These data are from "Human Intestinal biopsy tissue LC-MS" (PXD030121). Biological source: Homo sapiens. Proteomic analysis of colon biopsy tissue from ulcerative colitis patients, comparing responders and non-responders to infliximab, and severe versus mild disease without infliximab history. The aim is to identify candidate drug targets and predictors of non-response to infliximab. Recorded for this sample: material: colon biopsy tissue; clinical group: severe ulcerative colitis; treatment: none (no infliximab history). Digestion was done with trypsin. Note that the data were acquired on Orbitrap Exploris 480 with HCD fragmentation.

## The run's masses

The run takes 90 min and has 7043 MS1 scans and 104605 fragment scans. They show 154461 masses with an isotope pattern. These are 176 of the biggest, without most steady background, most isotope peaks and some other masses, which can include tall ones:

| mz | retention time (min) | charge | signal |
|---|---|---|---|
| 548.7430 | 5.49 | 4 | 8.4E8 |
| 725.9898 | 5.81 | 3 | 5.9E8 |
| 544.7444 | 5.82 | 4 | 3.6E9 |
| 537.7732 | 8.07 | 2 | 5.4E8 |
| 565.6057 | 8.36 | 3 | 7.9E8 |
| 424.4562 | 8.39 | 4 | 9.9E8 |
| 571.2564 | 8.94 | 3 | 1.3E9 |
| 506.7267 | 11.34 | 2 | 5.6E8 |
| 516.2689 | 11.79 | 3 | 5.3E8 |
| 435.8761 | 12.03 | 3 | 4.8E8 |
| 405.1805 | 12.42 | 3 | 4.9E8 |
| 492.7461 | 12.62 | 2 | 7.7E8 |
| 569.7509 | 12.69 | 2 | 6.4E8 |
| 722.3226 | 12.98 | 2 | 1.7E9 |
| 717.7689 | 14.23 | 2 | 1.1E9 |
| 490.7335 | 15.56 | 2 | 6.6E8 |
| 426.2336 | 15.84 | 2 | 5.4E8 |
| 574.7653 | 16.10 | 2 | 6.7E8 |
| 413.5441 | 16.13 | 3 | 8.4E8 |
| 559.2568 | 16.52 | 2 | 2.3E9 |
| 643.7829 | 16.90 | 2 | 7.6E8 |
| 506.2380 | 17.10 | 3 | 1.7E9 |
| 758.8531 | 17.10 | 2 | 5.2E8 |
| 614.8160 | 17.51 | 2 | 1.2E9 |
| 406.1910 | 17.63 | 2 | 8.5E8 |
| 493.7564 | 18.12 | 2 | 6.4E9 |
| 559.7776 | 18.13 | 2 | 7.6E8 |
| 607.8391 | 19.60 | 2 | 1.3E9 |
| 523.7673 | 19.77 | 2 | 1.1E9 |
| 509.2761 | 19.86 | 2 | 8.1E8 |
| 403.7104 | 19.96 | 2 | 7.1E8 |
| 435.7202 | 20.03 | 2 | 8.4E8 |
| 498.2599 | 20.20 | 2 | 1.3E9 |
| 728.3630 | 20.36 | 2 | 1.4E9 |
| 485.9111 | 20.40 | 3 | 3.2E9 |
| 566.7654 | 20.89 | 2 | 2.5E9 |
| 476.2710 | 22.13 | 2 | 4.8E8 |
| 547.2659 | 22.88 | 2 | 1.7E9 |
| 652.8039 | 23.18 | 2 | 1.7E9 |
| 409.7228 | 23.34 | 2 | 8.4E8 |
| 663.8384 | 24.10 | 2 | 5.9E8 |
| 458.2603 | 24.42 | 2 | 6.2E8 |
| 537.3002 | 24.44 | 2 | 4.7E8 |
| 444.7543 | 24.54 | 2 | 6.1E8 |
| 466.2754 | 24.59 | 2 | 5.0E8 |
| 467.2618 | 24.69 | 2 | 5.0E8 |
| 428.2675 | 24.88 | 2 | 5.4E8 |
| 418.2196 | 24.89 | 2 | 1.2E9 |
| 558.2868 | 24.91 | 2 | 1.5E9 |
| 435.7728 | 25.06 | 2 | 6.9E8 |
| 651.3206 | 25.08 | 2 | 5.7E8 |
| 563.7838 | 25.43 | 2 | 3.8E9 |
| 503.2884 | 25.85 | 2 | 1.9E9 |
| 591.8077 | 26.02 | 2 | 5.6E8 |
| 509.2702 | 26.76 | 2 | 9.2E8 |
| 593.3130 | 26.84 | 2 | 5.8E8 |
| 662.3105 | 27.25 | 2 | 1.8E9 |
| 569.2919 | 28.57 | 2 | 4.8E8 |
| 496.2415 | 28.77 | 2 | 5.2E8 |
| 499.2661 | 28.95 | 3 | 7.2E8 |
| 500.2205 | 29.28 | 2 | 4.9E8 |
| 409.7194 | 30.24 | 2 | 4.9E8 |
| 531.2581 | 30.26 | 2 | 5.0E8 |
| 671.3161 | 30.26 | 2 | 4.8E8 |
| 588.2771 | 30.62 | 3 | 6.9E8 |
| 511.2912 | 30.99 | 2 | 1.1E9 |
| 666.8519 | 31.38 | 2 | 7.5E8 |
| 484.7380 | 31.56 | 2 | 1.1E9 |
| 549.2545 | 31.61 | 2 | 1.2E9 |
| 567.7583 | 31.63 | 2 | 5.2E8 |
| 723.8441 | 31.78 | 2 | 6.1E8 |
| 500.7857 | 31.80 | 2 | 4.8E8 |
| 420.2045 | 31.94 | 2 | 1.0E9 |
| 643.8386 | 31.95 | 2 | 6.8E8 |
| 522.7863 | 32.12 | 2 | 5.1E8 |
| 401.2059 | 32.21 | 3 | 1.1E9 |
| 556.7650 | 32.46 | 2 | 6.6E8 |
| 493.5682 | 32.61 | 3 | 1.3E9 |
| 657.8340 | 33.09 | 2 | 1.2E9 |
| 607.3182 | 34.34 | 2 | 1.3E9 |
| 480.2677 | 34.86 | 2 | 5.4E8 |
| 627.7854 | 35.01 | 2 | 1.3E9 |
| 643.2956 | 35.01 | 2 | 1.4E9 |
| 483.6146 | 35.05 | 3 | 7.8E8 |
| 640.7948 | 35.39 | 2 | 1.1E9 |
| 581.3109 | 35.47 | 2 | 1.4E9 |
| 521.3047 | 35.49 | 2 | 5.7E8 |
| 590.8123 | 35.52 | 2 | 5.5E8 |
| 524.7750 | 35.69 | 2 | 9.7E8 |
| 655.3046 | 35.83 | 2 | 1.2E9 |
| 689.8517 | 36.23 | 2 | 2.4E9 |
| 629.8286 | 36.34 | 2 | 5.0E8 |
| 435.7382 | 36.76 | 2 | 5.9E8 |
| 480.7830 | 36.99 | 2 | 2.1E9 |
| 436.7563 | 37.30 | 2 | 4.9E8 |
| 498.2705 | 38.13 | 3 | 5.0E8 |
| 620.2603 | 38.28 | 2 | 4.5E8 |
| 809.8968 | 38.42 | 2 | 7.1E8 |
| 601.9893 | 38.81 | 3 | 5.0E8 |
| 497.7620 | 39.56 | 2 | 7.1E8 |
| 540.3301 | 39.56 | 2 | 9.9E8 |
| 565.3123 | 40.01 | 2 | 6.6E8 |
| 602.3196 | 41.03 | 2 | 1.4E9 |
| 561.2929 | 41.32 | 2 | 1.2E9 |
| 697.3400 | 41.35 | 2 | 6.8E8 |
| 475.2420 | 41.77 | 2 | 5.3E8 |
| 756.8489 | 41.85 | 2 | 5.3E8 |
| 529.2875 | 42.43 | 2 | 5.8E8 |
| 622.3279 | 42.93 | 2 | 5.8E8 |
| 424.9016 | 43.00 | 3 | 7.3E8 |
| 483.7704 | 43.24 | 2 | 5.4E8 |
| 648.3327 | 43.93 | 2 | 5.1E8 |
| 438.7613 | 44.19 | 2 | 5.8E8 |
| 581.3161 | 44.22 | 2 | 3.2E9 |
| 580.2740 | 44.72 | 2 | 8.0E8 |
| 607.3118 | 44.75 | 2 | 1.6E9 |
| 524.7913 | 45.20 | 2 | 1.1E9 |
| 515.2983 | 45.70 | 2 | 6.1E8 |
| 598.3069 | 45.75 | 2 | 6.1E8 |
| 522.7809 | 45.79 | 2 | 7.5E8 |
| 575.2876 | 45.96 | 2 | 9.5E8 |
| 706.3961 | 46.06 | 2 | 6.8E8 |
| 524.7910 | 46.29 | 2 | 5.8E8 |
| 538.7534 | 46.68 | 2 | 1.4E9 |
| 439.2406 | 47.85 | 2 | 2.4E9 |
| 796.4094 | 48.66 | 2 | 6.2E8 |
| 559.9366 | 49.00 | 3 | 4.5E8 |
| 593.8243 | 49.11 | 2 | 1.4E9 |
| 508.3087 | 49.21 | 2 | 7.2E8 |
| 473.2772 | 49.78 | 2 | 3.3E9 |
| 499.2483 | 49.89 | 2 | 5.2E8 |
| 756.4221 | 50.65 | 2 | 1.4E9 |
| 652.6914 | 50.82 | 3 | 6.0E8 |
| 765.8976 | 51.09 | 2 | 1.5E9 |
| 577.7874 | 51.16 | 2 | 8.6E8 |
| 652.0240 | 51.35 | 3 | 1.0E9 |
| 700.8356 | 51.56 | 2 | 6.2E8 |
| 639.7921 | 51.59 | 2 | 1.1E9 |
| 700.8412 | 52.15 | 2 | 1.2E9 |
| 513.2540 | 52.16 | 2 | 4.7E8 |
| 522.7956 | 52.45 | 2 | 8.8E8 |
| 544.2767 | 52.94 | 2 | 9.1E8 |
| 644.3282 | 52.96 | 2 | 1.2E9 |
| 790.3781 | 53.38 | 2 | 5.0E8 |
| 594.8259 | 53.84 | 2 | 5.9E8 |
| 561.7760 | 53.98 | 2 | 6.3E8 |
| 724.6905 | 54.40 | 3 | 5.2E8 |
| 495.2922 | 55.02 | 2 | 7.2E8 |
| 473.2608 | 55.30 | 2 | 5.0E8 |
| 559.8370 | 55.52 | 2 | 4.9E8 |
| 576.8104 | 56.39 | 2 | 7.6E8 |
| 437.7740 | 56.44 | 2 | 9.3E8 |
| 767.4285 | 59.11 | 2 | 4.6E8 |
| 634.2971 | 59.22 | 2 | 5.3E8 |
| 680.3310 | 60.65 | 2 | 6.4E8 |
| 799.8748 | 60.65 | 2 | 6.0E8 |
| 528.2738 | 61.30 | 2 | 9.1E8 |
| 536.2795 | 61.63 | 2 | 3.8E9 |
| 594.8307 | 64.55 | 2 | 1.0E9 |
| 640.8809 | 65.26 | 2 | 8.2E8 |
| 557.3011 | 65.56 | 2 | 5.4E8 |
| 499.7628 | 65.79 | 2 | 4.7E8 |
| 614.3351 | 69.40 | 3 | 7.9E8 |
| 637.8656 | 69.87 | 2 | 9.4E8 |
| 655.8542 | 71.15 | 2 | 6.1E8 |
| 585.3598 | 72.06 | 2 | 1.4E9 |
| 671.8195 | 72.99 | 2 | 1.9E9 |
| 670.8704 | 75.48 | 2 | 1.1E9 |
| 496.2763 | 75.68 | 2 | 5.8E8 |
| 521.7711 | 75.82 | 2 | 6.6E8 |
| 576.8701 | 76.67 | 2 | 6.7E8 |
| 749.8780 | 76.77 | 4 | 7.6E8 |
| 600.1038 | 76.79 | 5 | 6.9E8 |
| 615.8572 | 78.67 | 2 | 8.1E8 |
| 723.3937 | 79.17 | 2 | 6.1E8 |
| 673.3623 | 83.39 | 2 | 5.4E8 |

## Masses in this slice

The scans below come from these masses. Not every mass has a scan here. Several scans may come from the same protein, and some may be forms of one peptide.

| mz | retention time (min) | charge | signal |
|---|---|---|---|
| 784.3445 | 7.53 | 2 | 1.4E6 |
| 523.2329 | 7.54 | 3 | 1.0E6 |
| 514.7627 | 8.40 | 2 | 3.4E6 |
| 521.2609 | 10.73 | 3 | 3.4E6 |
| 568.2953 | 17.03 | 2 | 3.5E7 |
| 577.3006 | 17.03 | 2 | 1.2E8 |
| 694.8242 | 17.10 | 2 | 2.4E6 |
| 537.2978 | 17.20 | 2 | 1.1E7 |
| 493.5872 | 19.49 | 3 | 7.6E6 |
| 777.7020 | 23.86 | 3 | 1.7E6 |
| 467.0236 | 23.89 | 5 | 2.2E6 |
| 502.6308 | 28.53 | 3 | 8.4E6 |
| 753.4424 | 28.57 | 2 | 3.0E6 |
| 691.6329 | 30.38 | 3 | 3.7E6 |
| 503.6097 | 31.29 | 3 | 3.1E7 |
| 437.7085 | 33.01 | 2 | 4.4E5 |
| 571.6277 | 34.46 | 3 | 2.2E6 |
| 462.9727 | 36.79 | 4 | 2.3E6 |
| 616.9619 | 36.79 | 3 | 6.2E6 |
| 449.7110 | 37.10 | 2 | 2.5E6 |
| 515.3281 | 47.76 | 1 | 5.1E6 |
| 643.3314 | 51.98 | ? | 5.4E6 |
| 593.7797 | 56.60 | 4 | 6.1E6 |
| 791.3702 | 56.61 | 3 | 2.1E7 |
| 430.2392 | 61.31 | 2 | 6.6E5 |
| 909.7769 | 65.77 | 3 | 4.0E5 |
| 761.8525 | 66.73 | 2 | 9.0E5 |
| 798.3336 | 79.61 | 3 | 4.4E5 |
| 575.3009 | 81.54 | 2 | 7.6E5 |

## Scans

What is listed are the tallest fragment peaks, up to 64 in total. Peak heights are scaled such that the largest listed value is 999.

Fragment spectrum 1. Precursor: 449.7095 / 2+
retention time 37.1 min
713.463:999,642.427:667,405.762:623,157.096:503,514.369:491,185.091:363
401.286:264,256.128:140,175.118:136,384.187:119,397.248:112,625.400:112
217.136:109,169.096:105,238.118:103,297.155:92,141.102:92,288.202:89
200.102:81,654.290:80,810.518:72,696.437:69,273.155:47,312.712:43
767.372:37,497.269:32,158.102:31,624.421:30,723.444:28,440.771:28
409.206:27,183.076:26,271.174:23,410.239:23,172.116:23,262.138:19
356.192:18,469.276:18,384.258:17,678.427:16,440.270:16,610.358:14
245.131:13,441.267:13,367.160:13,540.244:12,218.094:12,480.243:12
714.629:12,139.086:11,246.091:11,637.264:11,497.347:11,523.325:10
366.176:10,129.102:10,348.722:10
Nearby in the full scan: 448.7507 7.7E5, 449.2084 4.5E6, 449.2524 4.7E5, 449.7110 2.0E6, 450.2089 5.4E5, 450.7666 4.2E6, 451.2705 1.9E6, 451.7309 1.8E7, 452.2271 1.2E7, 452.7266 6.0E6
Ions assigned:
y2+ +DK: 262.138
y3+ +F: 409.206
y4+ +M: 540.244
y5+ +N: 654.290
y6+ +I: 767.372
y6++: 384.187
b2+ +MI: 245.131
y1-H2O+: 129.102
y5-NH3+: 637.264
a2+: 217.136
Candidates:
- MINMFDK (probable, 85%)
Protein: Peflin (PEF1, Q9UBV8)

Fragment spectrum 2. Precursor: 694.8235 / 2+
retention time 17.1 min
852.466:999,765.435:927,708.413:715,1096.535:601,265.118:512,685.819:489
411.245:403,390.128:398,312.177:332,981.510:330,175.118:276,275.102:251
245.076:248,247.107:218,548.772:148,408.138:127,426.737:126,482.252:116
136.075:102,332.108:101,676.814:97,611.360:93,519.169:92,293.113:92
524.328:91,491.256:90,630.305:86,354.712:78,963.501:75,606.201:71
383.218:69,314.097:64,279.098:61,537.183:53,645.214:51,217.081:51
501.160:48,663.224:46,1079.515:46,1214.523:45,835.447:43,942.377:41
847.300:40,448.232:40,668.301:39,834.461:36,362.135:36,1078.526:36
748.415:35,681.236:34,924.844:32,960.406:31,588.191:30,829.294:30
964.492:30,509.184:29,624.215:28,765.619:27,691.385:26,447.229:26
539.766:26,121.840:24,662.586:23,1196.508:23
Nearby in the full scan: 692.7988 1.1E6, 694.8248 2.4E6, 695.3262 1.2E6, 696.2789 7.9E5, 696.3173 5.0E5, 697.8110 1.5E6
Ions assigned: no assignments
Candidates: no confident match

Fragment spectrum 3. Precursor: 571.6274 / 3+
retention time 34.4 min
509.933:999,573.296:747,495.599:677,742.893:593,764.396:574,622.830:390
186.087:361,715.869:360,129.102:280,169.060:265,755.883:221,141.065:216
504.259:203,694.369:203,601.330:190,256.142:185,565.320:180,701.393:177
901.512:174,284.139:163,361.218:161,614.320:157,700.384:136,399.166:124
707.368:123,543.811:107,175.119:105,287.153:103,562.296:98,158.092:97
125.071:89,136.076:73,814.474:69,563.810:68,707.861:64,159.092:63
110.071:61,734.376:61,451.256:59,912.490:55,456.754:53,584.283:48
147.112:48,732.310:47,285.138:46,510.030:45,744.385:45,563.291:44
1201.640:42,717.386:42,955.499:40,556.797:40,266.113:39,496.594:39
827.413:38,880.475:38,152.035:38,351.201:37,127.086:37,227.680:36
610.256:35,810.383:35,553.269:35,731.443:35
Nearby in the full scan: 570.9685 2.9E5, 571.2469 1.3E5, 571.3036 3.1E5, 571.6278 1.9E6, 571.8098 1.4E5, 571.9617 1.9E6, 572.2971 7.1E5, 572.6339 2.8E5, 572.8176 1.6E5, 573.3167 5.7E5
Ions assigned:
y1+ +R: 175.119
y3+ +SV: 361.218
y5+ +PD: 573.296
y5++: 287.153
y6+ +K: 701.393
y6++: 351.201
y7+ +L: 814.474
y8+ +S: 901.512
y8++: 451.256
y10++ +GK(+43.01): 565.320
y11++ +D: 622.830
y12++ +W: 715.869
y13++ +P: 764.396
y13+++: 509.933
b2+ +AN: 186.087
y10-NH3++: 556.797
y11-NH3++: 614.320
y13-NH3++: 755.883
b2-NH3+: 169.060
b3-NH3+: 266.113
a2+: 158.092
internal-PW-CO: 256.142
internal-PW: 284.139
internal-PWD: 399.166
W immonium: 159.092
Candidates:
- ANPWDGK(+43.01)SLKPDSVR (probable, 85%)
Protein: Aflatoxin B1 aldehyde reductase member 2 (AKR7A2, O43488)

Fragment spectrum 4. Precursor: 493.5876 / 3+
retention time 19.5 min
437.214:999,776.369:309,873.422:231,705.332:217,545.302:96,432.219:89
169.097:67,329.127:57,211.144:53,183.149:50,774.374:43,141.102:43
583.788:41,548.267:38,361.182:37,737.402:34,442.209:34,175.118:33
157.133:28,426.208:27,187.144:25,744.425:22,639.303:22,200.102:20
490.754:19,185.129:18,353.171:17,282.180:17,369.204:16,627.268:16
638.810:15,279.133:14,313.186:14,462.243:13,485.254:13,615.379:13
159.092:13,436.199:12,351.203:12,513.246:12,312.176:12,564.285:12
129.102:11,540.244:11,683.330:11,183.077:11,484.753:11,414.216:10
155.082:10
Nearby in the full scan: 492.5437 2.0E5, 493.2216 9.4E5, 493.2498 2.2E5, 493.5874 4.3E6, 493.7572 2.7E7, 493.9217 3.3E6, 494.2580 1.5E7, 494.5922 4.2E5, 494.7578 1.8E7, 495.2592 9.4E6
Ions assigned: no assignments
Candidates: no reliable match

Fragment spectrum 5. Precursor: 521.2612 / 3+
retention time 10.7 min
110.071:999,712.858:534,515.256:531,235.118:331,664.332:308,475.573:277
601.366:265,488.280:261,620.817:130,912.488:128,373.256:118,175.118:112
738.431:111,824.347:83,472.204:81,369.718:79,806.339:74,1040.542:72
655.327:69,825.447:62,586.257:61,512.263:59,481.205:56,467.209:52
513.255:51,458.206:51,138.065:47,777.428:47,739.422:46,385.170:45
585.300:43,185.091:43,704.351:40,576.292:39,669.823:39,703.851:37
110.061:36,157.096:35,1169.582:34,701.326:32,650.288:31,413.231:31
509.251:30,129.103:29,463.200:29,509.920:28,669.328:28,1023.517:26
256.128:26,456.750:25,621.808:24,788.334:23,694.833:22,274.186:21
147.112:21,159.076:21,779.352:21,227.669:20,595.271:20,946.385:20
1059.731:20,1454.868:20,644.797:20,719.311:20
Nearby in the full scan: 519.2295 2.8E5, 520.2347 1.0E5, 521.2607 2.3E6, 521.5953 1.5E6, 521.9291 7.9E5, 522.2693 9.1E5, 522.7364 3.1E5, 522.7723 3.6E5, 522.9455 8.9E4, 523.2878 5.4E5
Ions assigned:
y1+ +R: 175.118
y2+ +V: 274.186
y3+ +V: 373.256
y4+ +D: 488.280
y5+ +I: 601.366
y6+ +H: 738.431
y6++: 369.718
y7+ +S: 825.447
y7++: 413.231
y8+ +S: 912.488
y8++: 456.750
y9+ +Q: 1040.542
y10+ +E: 1169.582
y10++: 585.300
y11++ +A: 620.817
y12++ +S: 664.332
y13++ +P: 712.858
y13+++: 475.573
b2+ +HP: 235.118
b6+: 650.288
b8+ +SS: 824.347
b9++ +H: 481.205
b11++ +ID: 595.271
b12++ +V: 644.797
y9-NH3+: 1023.517
y9-NH3++: 512.263
y10-H2O++: 576.292
y12-H2O++: 655.327
y13-H2O++: 703.851
y13-NH3++: 704.351
b7-H2O+: 719.311
b8-H2O+: 806.339
b9-H2O++: 472.204
b11-H2O++: 586.257
precursor-H2O+++: 515.256
internal-PS-CO: 157.096
internal-SA: 159.076
internal-PS: 185.091
internal-PSA: 256.128
internal-PSAE: 385.170
H immonium: 110.071
Candidates:
- HPSAEQSSHIDVVR (confident, 99%)
Protein: Protein virilizer homolog (VIRMA, Q69YN4)

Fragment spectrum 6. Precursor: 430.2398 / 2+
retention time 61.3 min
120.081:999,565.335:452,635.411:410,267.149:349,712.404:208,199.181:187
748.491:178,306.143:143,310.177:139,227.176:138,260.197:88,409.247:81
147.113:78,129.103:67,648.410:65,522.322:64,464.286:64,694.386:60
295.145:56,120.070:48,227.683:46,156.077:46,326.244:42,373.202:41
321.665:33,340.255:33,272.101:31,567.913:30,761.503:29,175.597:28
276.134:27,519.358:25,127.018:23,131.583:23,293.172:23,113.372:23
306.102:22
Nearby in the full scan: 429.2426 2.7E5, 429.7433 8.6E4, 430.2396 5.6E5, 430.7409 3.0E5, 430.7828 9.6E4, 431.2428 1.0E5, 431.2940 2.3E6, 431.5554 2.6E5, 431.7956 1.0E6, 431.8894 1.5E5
Ions assigned:
y1+ +K: 147.113
y2+ +L: 260.197
y4+ +GF: 464.286
y5+ +T: 565.335
y6+ +F: 712.404
b2+ +FF: 295.145
y1-H2O+: 129.103
y6-H2O+: 694.386
a2+: 267.149
internal-FTG: 306.143
F immonium: 120.081
Candidates:
- FFTGFLK (confident, 99%)
Protein: Beta-1,3-galactosyltransferase 5 (B3GALT5, Q9Y2C3)

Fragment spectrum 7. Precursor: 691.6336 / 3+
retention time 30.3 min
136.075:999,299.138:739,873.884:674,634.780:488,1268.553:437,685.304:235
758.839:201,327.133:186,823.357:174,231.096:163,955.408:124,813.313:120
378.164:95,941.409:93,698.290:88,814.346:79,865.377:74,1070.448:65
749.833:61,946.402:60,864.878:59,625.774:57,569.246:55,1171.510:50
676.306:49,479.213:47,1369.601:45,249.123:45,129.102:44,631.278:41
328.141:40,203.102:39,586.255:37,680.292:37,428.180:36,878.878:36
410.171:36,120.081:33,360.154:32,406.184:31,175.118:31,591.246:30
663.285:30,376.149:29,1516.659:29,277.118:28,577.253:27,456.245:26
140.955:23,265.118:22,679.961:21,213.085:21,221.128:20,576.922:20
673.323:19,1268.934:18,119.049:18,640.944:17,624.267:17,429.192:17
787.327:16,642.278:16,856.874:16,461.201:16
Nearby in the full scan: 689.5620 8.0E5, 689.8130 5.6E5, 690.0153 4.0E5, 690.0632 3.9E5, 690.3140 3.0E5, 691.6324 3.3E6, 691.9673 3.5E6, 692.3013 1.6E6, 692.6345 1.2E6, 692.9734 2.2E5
Ions assigned:
y1+ +R: 175.118
y3+ +AC(+57.02): 406.184
y4+ +Y: 569.246
y5+ +E: 698.290
y6+ +D: 813.313
y7+ +K: 941.409
y8+ +E: 1070.448
y9+ +T: 1171.510
y9++: 586.255
y10+ +P: 1268.553
y10++: 634.780
y11+ +T: 1369.601
y11++: 685.304
y12+ +F: 1516.659
y12++: 758.839
y13++ +E: 823.357
y14++ +T: 873.884
y15++ +Y: 955.408
b2+ +YY: 327.133
b3+ +T: 428.180
y9-H2O++: 577.253
y10-H2O++: 625.774
y11-H2O++: 676.306
y12-H2O++: 749.833
y13-H2O++: 814.346
y14-H2O++: 864.878
y14-NH3++: 865.377
y15-H2O++: 946.402
b3-H2O+: 410.171
b6-H2O+: 787.327
a2+: 299.138
internal-TE-CO: 203.102
internal-TE-H2O: 213.085
internal-FT-CO: 221.128
internal-TE: 231.096
internal-FT: 249.123
internal-YT: 265.118
internal-EF: 277.118
internal-TEF-H2O: 360.154
internal-TEF: 378.164
internal-PTEK: 456.245
internal-TEFT: 479.213
F immonium: 120.081
Y immonium: 136.075
Candidates:
- YYTEFTPTEKDEYAC(+57.02)R (confident, 99%)
Protein: Beta-2-microglobulin (B2M, P61769)

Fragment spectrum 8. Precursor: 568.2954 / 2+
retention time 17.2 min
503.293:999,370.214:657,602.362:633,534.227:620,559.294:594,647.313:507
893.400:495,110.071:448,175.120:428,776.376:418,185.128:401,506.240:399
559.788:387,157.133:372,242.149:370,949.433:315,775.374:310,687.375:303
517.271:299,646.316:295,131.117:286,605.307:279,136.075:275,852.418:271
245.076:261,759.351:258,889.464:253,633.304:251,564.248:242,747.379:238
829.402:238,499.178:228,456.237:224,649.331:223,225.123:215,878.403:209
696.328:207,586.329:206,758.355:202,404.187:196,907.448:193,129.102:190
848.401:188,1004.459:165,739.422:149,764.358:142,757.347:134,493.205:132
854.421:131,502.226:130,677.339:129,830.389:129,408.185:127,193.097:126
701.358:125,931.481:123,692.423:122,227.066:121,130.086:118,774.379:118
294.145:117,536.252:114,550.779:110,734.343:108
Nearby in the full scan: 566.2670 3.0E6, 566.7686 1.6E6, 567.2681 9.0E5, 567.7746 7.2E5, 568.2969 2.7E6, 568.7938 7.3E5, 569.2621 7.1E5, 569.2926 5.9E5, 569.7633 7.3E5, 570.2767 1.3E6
Ions assigned:
y1+ +R: 175.120
y4+ +TNL: 503.293
y5+ +V: 602.362
y6+ +H: 739.422
y6++: 370.214
y8++ +GD: 456.237
b2+ +(-18.01)-EL: 225.123
b5+ +GDH: 534.227
b6+ +V: 633.304
b7+ +T: 734.343
b8+ +N: 848.401
b8-H2O+: 830.389
a6+: 605.307
precursor-H2O++: 559.294
precursor-NH3++: 559.788
H immonium: 110.071
Candidates:
- (-18.01)-ELGDHVTNLR (likely, 65%)
Protein: Ferritin heavy chain (FTH1, P02794), if the peptide is right

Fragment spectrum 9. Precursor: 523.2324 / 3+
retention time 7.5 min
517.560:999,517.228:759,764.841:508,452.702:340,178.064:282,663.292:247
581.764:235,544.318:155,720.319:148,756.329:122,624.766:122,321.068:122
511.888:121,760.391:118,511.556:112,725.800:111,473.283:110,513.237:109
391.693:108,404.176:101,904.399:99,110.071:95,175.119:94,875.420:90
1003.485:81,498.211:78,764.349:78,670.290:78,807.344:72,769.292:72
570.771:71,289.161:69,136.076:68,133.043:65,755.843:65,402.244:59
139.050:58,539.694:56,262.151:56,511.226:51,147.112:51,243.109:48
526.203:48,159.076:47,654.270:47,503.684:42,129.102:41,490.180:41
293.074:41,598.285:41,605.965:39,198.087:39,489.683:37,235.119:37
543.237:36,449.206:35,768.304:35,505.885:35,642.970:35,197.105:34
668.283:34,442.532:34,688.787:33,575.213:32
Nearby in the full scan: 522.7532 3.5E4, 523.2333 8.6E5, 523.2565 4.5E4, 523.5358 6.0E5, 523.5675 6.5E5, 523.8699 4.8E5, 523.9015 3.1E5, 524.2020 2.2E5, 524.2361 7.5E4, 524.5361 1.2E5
Ions assigned:
y1+ +R: 175.119
y2+ +N: 289.161
y3+ +I: 402.244
y4+ +A: 473.283
y5+ +A: 544.318
y7+ +SE: 760.391
y8++ +D(+21.98): 449.206
y9++ +Q: 513.237
y10++ +H: 581.764
y11++ +Y: 663.292
y11+++: 442.532
y12++ +N: 720.319
b2+ +QN: 243.109
b4+ +YH: 543.237
b4-NH3+: 526.203
b5-NH3+: 654.270
b8-H2O++: 503.684
b9-NH3++: 539.694
b10-NH3++: 575.213
b12-NH3++: 688.787
precursor-H2O+++: 517.228
precursor-NH3+++: 517.560
H immonium: 110.071
Y immonium: 136.076
Candidates:
- QNYHQDSEAAINR plus a sodium ion in place of a proton (+21.982 Da), site not determined (probable, 90%)
Protein: Ferritin heavy chain (FTH1, P02794)

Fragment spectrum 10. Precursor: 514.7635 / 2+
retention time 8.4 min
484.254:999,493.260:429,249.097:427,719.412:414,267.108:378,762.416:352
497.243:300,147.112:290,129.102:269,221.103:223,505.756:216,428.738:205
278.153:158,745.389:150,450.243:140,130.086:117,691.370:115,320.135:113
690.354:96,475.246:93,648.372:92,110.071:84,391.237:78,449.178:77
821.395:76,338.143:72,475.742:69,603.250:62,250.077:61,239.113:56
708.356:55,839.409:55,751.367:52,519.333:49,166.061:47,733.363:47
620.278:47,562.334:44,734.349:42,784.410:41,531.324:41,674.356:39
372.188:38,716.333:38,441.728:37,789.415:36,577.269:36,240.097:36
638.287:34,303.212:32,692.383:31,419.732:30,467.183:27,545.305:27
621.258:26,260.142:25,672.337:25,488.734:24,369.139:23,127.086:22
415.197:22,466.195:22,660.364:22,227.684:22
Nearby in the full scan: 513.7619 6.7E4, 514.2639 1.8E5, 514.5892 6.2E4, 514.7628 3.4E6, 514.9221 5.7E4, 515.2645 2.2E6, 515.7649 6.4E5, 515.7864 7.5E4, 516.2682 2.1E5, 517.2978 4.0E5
Ions assigned:
y1+ +K: 147.112
y2+ +M: 278.153
y3+ +L: 391.237
y4+ +K(+43.01): 562.334
y5+ +E: 691.370
y6+ +A: 762.416
y7++ +H: 450.243
b2+ +EH: 267.108
b3+ +A: 338.143
b4+ +E: 467.183
b5+ +K(+43.01): 638.287
b6+ +L: 751.367
y1-H2O+: 129.102
y1-NH3+: 130.086
y2-H2O+: 260.142
y4-NH3+: 545.305
y5-NH3+: 674.356
y6-NH3+: 745.389
y7-NH3++: 441.728
b2-H2O+: 249.097
b3-H2O+: 320.135
b4-H2O+: 449.178
b5-H2O+: 620.278
b5-NH3+: 621.258
b6-H2O+: 733.363
b6-NH3+: 734.349
a2+: 239.113
precursor-H2O++: 505.756
internal-AEK(+43.01): 372.188
H immonium: 110.071
Candidates:
- EHAEK(+43.01)LMK (probable, 90%)
Protein: Ferritin heavy chain (FTH1, P02794)

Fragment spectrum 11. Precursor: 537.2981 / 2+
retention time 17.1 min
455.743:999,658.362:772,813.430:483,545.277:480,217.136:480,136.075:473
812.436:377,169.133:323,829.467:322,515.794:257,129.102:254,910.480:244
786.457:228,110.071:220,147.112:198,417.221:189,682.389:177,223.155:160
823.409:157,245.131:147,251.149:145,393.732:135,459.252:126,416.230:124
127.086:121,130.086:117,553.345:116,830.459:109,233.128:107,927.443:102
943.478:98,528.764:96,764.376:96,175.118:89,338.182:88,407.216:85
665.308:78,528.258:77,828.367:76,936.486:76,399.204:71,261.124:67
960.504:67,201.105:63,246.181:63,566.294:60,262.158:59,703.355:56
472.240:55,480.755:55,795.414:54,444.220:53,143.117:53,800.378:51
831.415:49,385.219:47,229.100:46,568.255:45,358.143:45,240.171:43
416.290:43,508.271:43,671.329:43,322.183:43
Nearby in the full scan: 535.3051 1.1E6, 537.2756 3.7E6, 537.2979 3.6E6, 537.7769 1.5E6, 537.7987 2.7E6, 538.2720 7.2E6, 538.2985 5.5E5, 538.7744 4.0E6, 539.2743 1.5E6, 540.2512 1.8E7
Ions assigned:
y1+ +R: 175.118
y3+ +NQ: 417.221
y4+ +Q: 545.277
y5+ +L: 658.362
y6+ +K(+43.01): 829.467
y7+ +M: 960.504
y7++: 480.755
b2+ +LM: 245.131
b3+ +K(+43.01): 416.230
y6-NH3+: 812.436
y7-NH3+: 943.478
y7-NH3++: 472.240
b3-NH3+: 399.204
a2+: 217.136
Candidates:
- LMK(+43.01)LQNQR (probable, 90%)
Protein: Ferritin heavy chain (FTH1, P02794)

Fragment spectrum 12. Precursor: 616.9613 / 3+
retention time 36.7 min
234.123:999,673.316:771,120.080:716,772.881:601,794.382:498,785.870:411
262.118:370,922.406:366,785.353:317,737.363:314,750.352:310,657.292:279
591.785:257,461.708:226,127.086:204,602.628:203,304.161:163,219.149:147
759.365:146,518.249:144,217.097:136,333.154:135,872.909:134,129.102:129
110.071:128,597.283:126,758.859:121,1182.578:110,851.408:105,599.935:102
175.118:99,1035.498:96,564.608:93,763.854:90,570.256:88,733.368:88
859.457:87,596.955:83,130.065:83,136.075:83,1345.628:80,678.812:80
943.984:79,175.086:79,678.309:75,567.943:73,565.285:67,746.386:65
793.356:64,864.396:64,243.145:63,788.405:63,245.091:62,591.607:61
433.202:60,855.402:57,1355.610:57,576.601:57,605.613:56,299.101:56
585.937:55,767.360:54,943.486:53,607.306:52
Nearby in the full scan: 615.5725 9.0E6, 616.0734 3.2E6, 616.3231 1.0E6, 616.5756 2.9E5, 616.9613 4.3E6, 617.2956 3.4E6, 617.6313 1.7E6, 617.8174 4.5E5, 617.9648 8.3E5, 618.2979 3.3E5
Ions assigned:
y1+ +R: 175.118
y2+ +E: 304.161
y3+ +E: 433.202
y4+ +H: 570.256
y5+ +S: 657.292
y6+ +Q: 785.353
y7+ +H: 922.406
y7++: 461.708
y8+ +L: 1035.498
y8++: 518.249
y9++ +F: 591.785
y10+ +Y: 1345.628
y10++: 673.316
y11++ +K(+43.01): 758.859
y12++ +A: 794.382
b2+ +NF: 262.118
b3+ +A: 333.154
y11-NH3++: 750.352
y12-NH3++: 785.870
b2-NH3+: 245.091
a2+: 234.123
internal-AK(+43.01): 243.145
H immonium: 110.071
F immonium: 120.080
Y immonium: 136.075
y11++ isotope: 759.365
Candidates:
- NFAK(+43.01)YFLHQSHEER (probable, 90%)
Protein: Ferritin heavy chain (FTH1, P02794)

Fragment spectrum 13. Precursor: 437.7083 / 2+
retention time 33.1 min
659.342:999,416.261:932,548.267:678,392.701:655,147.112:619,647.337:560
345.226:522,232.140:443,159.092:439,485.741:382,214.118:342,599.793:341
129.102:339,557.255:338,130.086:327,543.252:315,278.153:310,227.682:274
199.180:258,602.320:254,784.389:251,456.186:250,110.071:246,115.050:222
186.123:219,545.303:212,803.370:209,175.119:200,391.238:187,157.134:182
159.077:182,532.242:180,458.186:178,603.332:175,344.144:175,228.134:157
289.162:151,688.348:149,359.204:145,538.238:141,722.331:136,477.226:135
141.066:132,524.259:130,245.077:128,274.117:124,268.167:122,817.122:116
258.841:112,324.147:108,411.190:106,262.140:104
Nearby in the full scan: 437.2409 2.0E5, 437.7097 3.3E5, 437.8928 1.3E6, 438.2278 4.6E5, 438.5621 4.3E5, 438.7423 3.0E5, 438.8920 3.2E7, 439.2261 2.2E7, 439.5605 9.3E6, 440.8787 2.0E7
Ions assigned: no assignments
Candidates: no peptide assigned

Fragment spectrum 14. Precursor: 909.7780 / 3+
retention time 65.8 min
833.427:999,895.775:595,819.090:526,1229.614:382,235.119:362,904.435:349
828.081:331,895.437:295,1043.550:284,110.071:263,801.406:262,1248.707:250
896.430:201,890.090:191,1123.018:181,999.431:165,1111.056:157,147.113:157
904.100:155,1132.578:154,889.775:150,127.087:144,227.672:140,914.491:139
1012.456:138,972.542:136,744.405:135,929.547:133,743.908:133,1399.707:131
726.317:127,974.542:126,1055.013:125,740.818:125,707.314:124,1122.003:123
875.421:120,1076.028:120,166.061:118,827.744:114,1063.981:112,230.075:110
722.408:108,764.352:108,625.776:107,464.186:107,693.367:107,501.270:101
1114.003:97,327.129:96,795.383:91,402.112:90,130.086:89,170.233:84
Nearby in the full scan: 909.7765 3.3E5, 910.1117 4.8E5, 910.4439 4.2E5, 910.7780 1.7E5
Ions assigned:
y1+ +K: 147.113
y8+: 972.542
y10+ +YL: 1248.707
y12++ +TH: 743.908
y17++: 1076.028
y18++ +L: 1132.578
b2+ +ND: 230.075
b3+ +P: 327.129
b4+ +H: 464.186
b17++: 1063.981
y1-NH3+: 130.086
precursor-NH3+++: 904.100
H immonium: 110.071
y12++ isotope: 744.405
precursor-NH3+++ isotope: 904.435
Candidates:
- NDPHLC(+57.02)DFIETHYLNEQVK(+43.01)AIK (unlikely, 30%)
Protein: Ferritin heavy chain (FTH1, P02794), if the peptide is right

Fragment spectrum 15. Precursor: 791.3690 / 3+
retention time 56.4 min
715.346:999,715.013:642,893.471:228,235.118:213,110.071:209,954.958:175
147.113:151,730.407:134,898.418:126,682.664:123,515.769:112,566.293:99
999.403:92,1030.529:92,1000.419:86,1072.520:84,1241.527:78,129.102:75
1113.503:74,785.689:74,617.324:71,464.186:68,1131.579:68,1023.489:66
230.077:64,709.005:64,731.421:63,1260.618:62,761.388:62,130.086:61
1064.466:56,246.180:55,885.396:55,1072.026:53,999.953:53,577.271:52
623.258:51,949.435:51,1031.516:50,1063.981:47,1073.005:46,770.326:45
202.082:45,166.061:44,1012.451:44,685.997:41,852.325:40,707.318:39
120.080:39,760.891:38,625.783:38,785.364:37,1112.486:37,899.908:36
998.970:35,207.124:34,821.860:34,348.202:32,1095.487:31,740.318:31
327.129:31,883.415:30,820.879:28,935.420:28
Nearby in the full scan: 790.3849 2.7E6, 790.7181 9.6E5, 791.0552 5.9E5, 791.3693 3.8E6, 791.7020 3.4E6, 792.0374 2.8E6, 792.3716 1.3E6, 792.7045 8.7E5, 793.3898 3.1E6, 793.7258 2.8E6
Ions assigned:
y1+ +K: 147.113
y2+ +V: 246.180
y5+ +NEQ: 617.324
y6+ +L: 730.407
y7+ +Y: 893.471
y8+ +H: 1030.529
y8++: 515.769
y9+ +T: 1131.579
y9++: 566.293
y10+ +E: 1260.618
y12++ +FI: 760.891
y14++ +C(+57.02)D: 898.418
y15++ +L: 954.958
y16++ +H: 1023.489
y16+++: 682.664
y17++ +P: 1072.026
y17+++: 715.013
b2+ +ND: 230.077
b3+ +P: 327.129
b4+ +H: 464.186
b5+ +L: 577.271
b7+ +C(+57.02)D: 852.325
b8+ +F: 999.403
b9+ +I: 1112.486
b10+ +E: 1241.527
b12++ +TH: 740.318
b15++ +YLN: 935.420
b18++ +EQV: 1113.503
y1-H2O+: 129.102
y1-NH3+: 130.086
a2+: 202.082
precursor-H2O+++: 785.364
precursor-NH3+++: 785.689
internal-PH-CO: 207.124
internal-PH: 235.118
internal-PHL: 348.202
internal-PHLC(+57.02)D: 623.258
internal-PHLC(+57.02)DF: 770.326
H immonium: 110.071
F immonium: 120.080
y17+++ isotope: 715.346
y12++ isotope: 761.388
y17++ isotope: 1072.520
Candidates:
- NDPHLC(+57.02)DFIETHYLNEQVK (confident, 99%)
Protein: Ferritin heavy chain (FTH1, P02794)

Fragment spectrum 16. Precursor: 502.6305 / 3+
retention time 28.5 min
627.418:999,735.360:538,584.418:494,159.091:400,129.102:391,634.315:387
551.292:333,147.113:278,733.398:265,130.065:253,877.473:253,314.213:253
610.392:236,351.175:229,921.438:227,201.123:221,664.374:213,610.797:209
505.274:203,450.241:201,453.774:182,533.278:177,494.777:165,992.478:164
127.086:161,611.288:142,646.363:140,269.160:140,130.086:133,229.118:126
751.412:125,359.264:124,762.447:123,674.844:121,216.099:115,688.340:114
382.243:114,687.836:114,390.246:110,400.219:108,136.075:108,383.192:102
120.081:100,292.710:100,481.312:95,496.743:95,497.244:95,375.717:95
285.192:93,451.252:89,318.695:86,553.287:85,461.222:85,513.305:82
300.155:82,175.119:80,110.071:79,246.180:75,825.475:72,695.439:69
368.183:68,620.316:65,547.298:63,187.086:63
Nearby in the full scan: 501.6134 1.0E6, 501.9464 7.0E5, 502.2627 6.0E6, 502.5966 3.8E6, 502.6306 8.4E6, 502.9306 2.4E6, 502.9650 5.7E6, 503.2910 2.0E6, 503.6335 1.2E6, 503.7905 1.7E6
Ions assigned:
y1+ +K: 147.113
y2+ +V: 246.180
y3+ +I: 359.264
y5+ +PK(+43.01): 627.418
y5++: 314.213
b3+ +VNH: 351.175
b4+ +V: 450.241
b5+ +T: 551.292
b6+ +L: 664.374
b7+ +S: 751.412
y1-H2O+: 129.102
y1-NH3+: 130.086
y5-NH3+: 610.392
y7-NH3+: 825.475
b5-H2O+: 533.278
b6-H2O+: 646.363
b7-H2O+: 733.398
internal-PK(+43.01)I: 382.243
internal-PK(+43.01)IV: 481.312
H immonium: 110.071
Candidates:
- VNHVTLSQPK(+43.01)IVK (probable, 90%)
Protein: Beta-2-microglobulin (B2M, P61769)

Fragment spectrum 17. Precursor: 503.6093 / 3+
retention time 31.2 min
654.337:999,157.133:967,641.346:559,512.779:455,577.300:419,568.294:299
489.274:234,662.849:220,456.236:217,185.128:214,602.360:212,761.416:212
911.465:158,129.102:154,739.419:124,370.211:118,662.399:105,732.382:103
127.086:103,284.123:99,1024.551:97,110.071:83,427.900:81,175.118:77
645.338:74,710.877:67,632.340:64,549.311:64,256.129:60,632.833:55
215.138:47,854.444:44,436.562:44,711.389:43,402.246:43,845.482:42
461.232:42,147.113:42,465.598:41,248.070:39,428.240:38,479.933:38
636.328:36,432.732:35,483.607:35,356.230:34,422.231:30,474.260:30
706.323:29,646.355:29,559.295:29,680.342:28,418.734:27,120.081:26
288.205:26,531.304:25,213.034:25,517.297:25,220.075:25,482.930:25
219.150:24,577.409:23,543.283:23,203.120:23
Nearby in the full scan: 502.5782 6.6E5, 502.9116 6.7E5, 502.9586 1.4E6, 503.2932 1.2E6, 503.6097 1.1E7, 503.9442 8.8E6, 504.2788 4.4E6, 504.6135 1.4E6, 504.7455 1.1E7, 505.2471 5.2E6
Ions assigned:
y1+ +R: 175.118
y2+ +L: 288.205
y3+ +N: 402.246
y5+ +VT: 602.360
y6+ +H: 739.419
y6++: 370.211
y7+ +D: 854.444
y8+ +G: 911.465
y8++: 456.236
y9+ +L: 1024.551
y9++: 512.779
y10++ +E: 577.300
y11++ +K(+43.01): 662.849
y12+++ +I: 479.933
b2+ +AI: 185.128
b3+ +K(+43.01): 356.230
y10-H2O++: 568.294
y11-NH3++: 654.337
y12-NH3++: 710.877
a2+: 157.133
H immonium: 110.071
Candidates:
- AIK(+43.01)ELGDHVTNLR (probable, 90%)
Protein: Ferritin heavy chain (FTH1, P02794)

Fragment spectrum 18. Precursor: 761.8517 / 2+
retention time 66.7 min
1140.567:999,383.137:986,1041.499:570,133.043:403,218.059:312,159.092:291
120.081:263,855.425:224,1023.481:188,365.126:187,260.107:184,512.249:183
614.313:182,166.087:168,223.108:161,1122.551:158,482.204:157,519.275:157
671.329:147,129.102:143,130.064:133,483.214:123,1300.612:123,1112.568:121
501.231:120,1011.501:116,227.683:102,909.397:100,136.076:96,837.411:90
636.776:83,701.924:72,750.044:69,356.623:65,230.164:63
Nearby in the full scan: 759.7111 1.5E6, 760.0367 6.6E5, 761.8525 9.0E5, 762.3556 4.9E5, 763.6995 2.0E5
Ions assigned:
y1+ +F: 166.087
y2+ +G: 223.108
y3+ +C(+57.02): 383.137
y4+ +V: 482.204
y8+: 909.397
b5+: 501.231
b6+ +L: 614.313
b7+ +G: 671.329
b9+ +PS: 855.425
b10+ +W: 1041.499
b11+ +V: 1140.567
b12+ +C(+57.02): 1300.612
y3-H2O+: 365.126
b5-H2O+: 483.214
b9-H2O+: 837.411
b10-H2O+: 1023.481
b10-H2O++: 512.249
b11-H2O+: 1122.551
a11+: 1112.568
internal-C(+57.02)G: 218.059
internal-VC(+57.02): 260.107
F immonium: 120.081
C(cam) immonium: 133.043
W immonium: 159.092
Candidates:
- KAEGDLGPSWVC(+57.02)GF (confident, 99%)
Protein: Tubulin-specific chaperone C (TBCC, Q15814)

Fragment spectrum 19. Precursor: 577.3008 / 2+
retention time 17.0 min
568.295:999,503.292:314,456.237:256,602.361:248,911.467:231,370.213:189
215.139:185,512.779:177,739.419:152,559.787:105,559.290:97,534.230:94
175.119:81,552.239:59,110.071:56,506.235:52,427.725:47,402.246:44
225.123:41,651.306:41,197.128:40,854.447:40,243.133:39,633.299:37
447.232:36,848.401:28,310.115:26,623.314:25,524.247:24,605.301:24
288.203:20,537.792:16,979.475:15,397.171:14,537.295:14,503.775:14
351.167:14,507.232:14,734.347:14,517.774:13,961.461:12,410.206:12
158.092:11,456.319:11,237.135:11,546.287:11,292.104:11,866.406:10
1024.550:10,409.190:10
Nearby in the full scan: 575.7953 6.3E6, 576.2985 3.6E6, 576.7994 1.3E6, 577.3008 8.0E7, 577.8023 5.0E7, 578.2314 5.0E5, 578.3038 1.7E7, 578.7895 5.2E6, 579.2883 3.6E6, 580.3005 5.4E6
Against scan 17, this peptide measures about 355.22 Da lighter. Recurring here: scan 17's y5+, y6+, y6++, y7+, y8+, y8++, y9+ and y9++.
Ions assigned:
y1+ +R: 175.119
y2+ +L: 288.203
y3+ +N: 402.246
y4+ +T: 503.292
y5+ +V: 602.361
y6+ +H: 739.419
y6++: 370.213
y7+ +D: 854.447
y7++: 427.725
y8+ +G: 911.467
y8++: 456.237
y9+ +L: 1024.550
y9++: 512.779
b2+ +EL: 243.133
b5+ +GDH: 552.239
b6+ +V: 651.306
b8+ +TN: 866.406
b9+ +L: 979.475
y1-NH3+: 158.092
y8-H2O++: 447.232
y9-H2O++: 503.775
b2-H2O+: 225.123
b4-H2O+: 397.171
b5-H2O+: 534.230
b6-H2O+: 633.299
b7-H2O+: 734.347
a2+: 215.139
a5+: 524.247
a6+: 623.314
precursor-H2O++: 568.295
internal-HV: 237.135
internal-GDH: 310.115
H immonium: 110.071
Candidates:
- ELGDHVTNLR (confident, 99%)
Protein: Ferritin heavy chain (FTH1, P02794)

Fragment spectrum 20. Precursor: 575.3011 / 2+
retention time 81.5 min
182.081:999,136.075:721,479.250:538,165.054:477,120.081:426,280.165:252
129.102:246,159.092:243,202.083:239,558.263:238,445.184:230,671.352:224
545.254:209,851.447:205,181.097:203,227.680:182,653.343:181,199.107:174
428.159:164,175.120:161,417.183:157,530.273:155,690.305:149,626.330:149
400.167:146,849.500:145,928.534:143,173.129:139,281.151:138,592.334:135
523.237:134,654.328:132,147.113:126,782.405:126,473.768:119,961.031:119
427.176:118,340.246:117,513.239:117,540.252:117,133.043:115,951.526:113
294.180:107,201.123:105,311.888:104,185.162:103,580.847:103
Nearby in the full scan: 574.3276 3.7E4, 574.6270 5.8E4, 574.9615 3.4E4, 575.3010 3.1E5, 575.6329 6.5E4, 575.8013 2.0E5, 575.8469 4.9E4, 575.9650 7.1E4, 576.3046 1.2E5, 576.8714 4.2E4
Ions assigned:
y1+ +Y: 182.081
y2+ +V: 281.151
y4+ +PT: 479.250
y5+ +L: 592.334
b2+ +SN: 202.083
b4+ +GW: 445.184
b5+ +I: 558.263
b6+ +L: 671.352
b4-H2O+: 427.176
b4-NH3+: 428.159
b5-H2O+: 540.252
b6-H2O+: 653.343
b6-NH3+: 654.328
b8-H2O+: 851.447
a5+: 530.273
internal-TV-CO: 173.129
internal-PT-H2O: 181.097
internal-PT: 199.107
internal-TV: 201.123
Y immonium: 136.075
W immonium: 159.092
Candidates:
- SNGWILPTVY (confident, 99%)
Protein: Aflatoxin B1 aldehyde reductase member 2 (AKR7A2, O43488) (or a close relative)

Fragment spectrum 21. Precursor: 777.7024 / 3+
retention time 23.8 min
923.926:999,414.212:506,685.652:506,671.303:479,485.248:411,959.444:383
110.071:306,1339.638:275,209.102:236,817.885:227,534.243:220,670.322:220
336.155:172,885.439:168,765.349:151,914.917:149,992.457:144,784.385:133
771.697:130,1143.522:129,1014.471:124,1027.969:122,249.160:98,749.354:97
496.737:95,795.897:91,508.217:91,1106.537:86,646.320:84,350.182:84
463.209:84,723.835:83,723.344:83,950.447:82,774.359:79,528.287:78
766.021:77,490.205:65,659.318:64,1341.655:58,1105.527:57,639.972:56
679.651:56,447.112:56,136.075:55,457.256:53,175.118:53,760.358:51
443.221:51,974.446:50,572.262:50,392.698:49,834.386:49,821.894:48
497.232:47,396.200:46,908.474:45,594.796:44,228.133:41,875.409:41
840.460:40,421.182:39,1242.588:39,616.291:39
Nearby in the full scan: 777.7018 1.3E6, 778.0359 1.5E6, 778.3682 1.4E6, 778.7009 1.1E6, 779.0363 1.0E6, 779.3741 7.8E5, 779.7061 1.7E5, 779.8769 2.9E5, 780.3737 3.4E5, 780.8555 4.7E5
Ions assigned:
y1+ +R: 175.118
y3+ +C(+57.02)Q: 463.209
y4+ +A: 534.243
y5+ +H: 671.303
y5++: 336.155
y6+ +L: 784.385
y6++: 392.698
y7+ +T: 885.439
y7++: 443.221
y8+ +E: 1014.471
y9+ +E: 1143.522
y9++: 572.262
y10+ +V: 1242.588
y11+ +P: 1339.638
y11++: 670.322
y13++ +GT: 749.354
y14++ +H: 817.885
y15++ +D: 875.409
y16++ +P: 923.926
y17++ +A: 959.444
y18++ +H: 1027.969
y18+++: 685.652
y19+++ +L: 723.344
b3+ +YLH: 414.212
b4+ +A: 485.248
b7+ +PDH: 834.386
b9+ +GT: 992.457
b9++: 496.737
b11++ +PV: 594.796
b12++ +E: 659.318
b13++ +E: 723.835
b14++ +T: 774.359
y16-H2O++: 914.917
y17-H2O++: 950.447
b3-H2O+: 396.200
b9-H2O+: 974.446
b14-H2O++: 765.349
b15-H2O++: 821.894
a2+: 249.160
a4+: 457.256
precursor-H2O+++: 771.697
internal-HA: 209.102
internal-HAPD: 421.182
internal-PDHGT: 508.217
H immonium: 110.071
Y immonium: 136.075
Candidates:
- YLHAPDHGTPVEETLHAC(+57.02)QR (confident, 99%)
Protein: Aflatoxin B1 aldehyde reductase member 2 (AKR7A2, O43488)

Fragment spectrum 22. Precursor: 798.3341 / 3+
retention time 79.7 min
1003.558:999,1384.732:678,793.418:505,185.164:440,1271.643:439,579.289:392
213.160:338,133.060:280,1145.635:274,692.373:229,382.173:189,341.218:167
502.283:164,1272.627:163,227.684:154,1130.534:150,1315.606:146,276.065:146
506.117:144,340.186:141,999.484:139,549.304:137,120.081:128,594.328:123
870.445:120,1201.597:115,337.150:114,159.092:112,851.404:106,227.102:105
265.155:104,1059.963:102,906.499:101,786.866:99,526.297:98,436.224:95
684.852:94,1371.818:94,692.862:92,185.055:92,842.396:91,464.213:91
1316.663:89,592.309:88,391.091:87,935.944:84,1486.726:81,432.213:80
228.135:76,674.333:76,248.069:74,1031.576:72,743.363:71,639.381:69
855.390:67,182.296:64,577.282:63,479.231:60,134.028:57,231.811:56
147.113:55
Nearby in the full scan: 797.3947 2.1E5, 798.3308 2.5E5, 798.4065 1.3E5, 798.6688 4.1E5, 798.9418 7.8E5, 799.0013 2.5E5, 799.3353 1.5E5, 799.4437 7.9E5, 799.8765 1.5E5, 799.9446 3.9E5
Ions assigned:
y1+ +K: 147.113
y4+ +HLE: 526.297
y5+ +L: 639.381
y7+ +C(+57.02)A: 870.445
y8+ +E: 999.484
y9+ +M: 1130.534
y11+ +NA: 1315.606
y13++ +GL: 743.363
y14++ +S: 786.866
y15++ +E: 851.404
b2+ +DC(+57.02): 276.065
b3+ +D: 391.091
b4+ +D: 506.117
y15-H2O++: 842.396
a2+: 248.069
W immonium: 159.092
Candidates:
- DC(+57.02)DDWESGLNAMEC(+57.02)ALHLEK (confident, 99%)
Protein: Ferritin heavy chain (FTH1, P02794)

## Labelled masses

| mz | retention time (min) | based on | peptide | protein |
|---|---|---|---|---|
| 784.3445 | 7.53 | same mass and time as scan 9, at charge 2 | QNYHQDSEAAINR and a sodium ion in place of a proton (+21.982 Da), position not fixed by the fragments | FTH1 |
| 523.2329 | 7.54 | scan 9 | QNYHQDSEAAINR with a sodium ion in place of a proton (+21.982 Da) (unlocalised) | FTH1 |
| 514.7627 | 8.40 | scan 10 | EHAEK(+43.01)LMK | FTH1 |
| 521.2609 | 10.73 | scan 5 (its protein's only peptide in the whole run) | HPSAEQSSHIDVVR | VIRMA (rests on one peptide) |
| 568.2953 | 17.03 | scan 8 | (-18.01)-ELGDHVTNLR (uncertain) | FTH1, if the peptide is right |
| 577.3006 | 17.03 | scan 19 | ELGDHVTNLR | FTH1 |
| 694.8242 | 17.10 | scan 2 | not assigned | - |
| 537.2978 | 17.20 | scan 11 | LMK(+43.01)LQNQR | FTH1 |
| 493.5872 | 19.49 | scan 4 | not assigned | - |
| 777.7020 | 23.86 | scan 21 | YLHAPDHGTPVEETLHAC(+57.02)QR | AKR7A2 |
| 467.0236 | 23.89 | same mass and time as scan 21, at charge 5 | YLHAPDHGTPVEETLHAC(+57.02)QR | AKR7A2 |
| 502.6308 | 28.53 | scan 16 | VNHVTLSQPK(+43.01)IVK | B2M |
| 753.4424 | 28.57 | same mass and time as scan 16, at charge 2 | VNHVTLSQPK(+43.01)IVK | B2M |
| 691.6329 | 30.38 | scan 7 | YYTEFTPTEKDEYAC(+57.02)R | B2M |
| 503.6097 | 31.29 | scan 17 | AIK(+43.01)ELGDHVTNLR | FTH1 |
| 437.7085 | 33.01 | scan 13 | not assigned | - |
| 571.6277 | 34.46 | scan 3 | ANPWDGK(+43.01)SLKPDSVR | AKR7A2 |
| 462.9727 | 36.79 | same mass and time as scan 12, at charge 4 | NFAK(+43.01)YFLHQSHEER | FTH1 |
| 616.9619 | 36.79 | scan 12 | NFAK(+43.01)YFLHQSHEER | FTH1 |
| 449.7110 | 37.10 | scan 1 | MINMFDK | PEF1 |
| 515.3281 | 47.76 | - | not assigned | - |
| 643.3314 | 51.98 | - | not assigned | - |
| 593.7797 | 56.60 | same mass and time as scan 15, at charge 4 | NDPHLC(+57.02)DFIETHYLNEQVK | FTH1 |
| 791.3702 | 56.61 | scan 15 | NDPHLC(+57.02)DFIETHYLNEQVK | FTH1 |
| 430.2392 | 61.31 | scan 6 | FFTGFLK | B3GALT5 |
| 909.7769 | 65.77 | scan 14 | NDPHLC(+57.02)DFIETHYLNEQVK(+43.01)AIK (only a guess) | FTH1, if the peptide is right |
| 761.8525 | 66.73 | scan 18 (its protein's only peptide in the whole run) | KAEGDLGPSWVC(+57.02)GF | TBCC (rests on one peptide) |
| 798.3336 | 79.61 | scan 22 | DC(+57.02)DDWESGLNAMEC(+57.02)ALHLEK | FTH1 |
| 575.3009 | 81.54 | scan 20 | SNGWILPTVY | AKR7A2 (or a close relative) |

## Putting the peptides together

- Scans 3, 20 and 21: 3 peptides of Aflatoxin B1 aldehyde reductase member 2 (AKR7A2, O43488). These scans cover residues 106-120, 139-158 and 187-196 of its 359 residues. 1 of the peptides could also come from a close relative.
- Scans 7 and 16: 2 peptides of Beta-2-microglobulin (B2M, P61769). These scans cover residues 86-114 of its 119 residues.
- Scans 9, 10, 11, 12, 15, 17, 19 and 22: 8 peptides of Ferritin heavy chain (FTH1, P02794). These scans cover residues 11-23, 51-77, 90-109 and 126-157 of its 183 residues. Scans 8 and 14 may belong here too.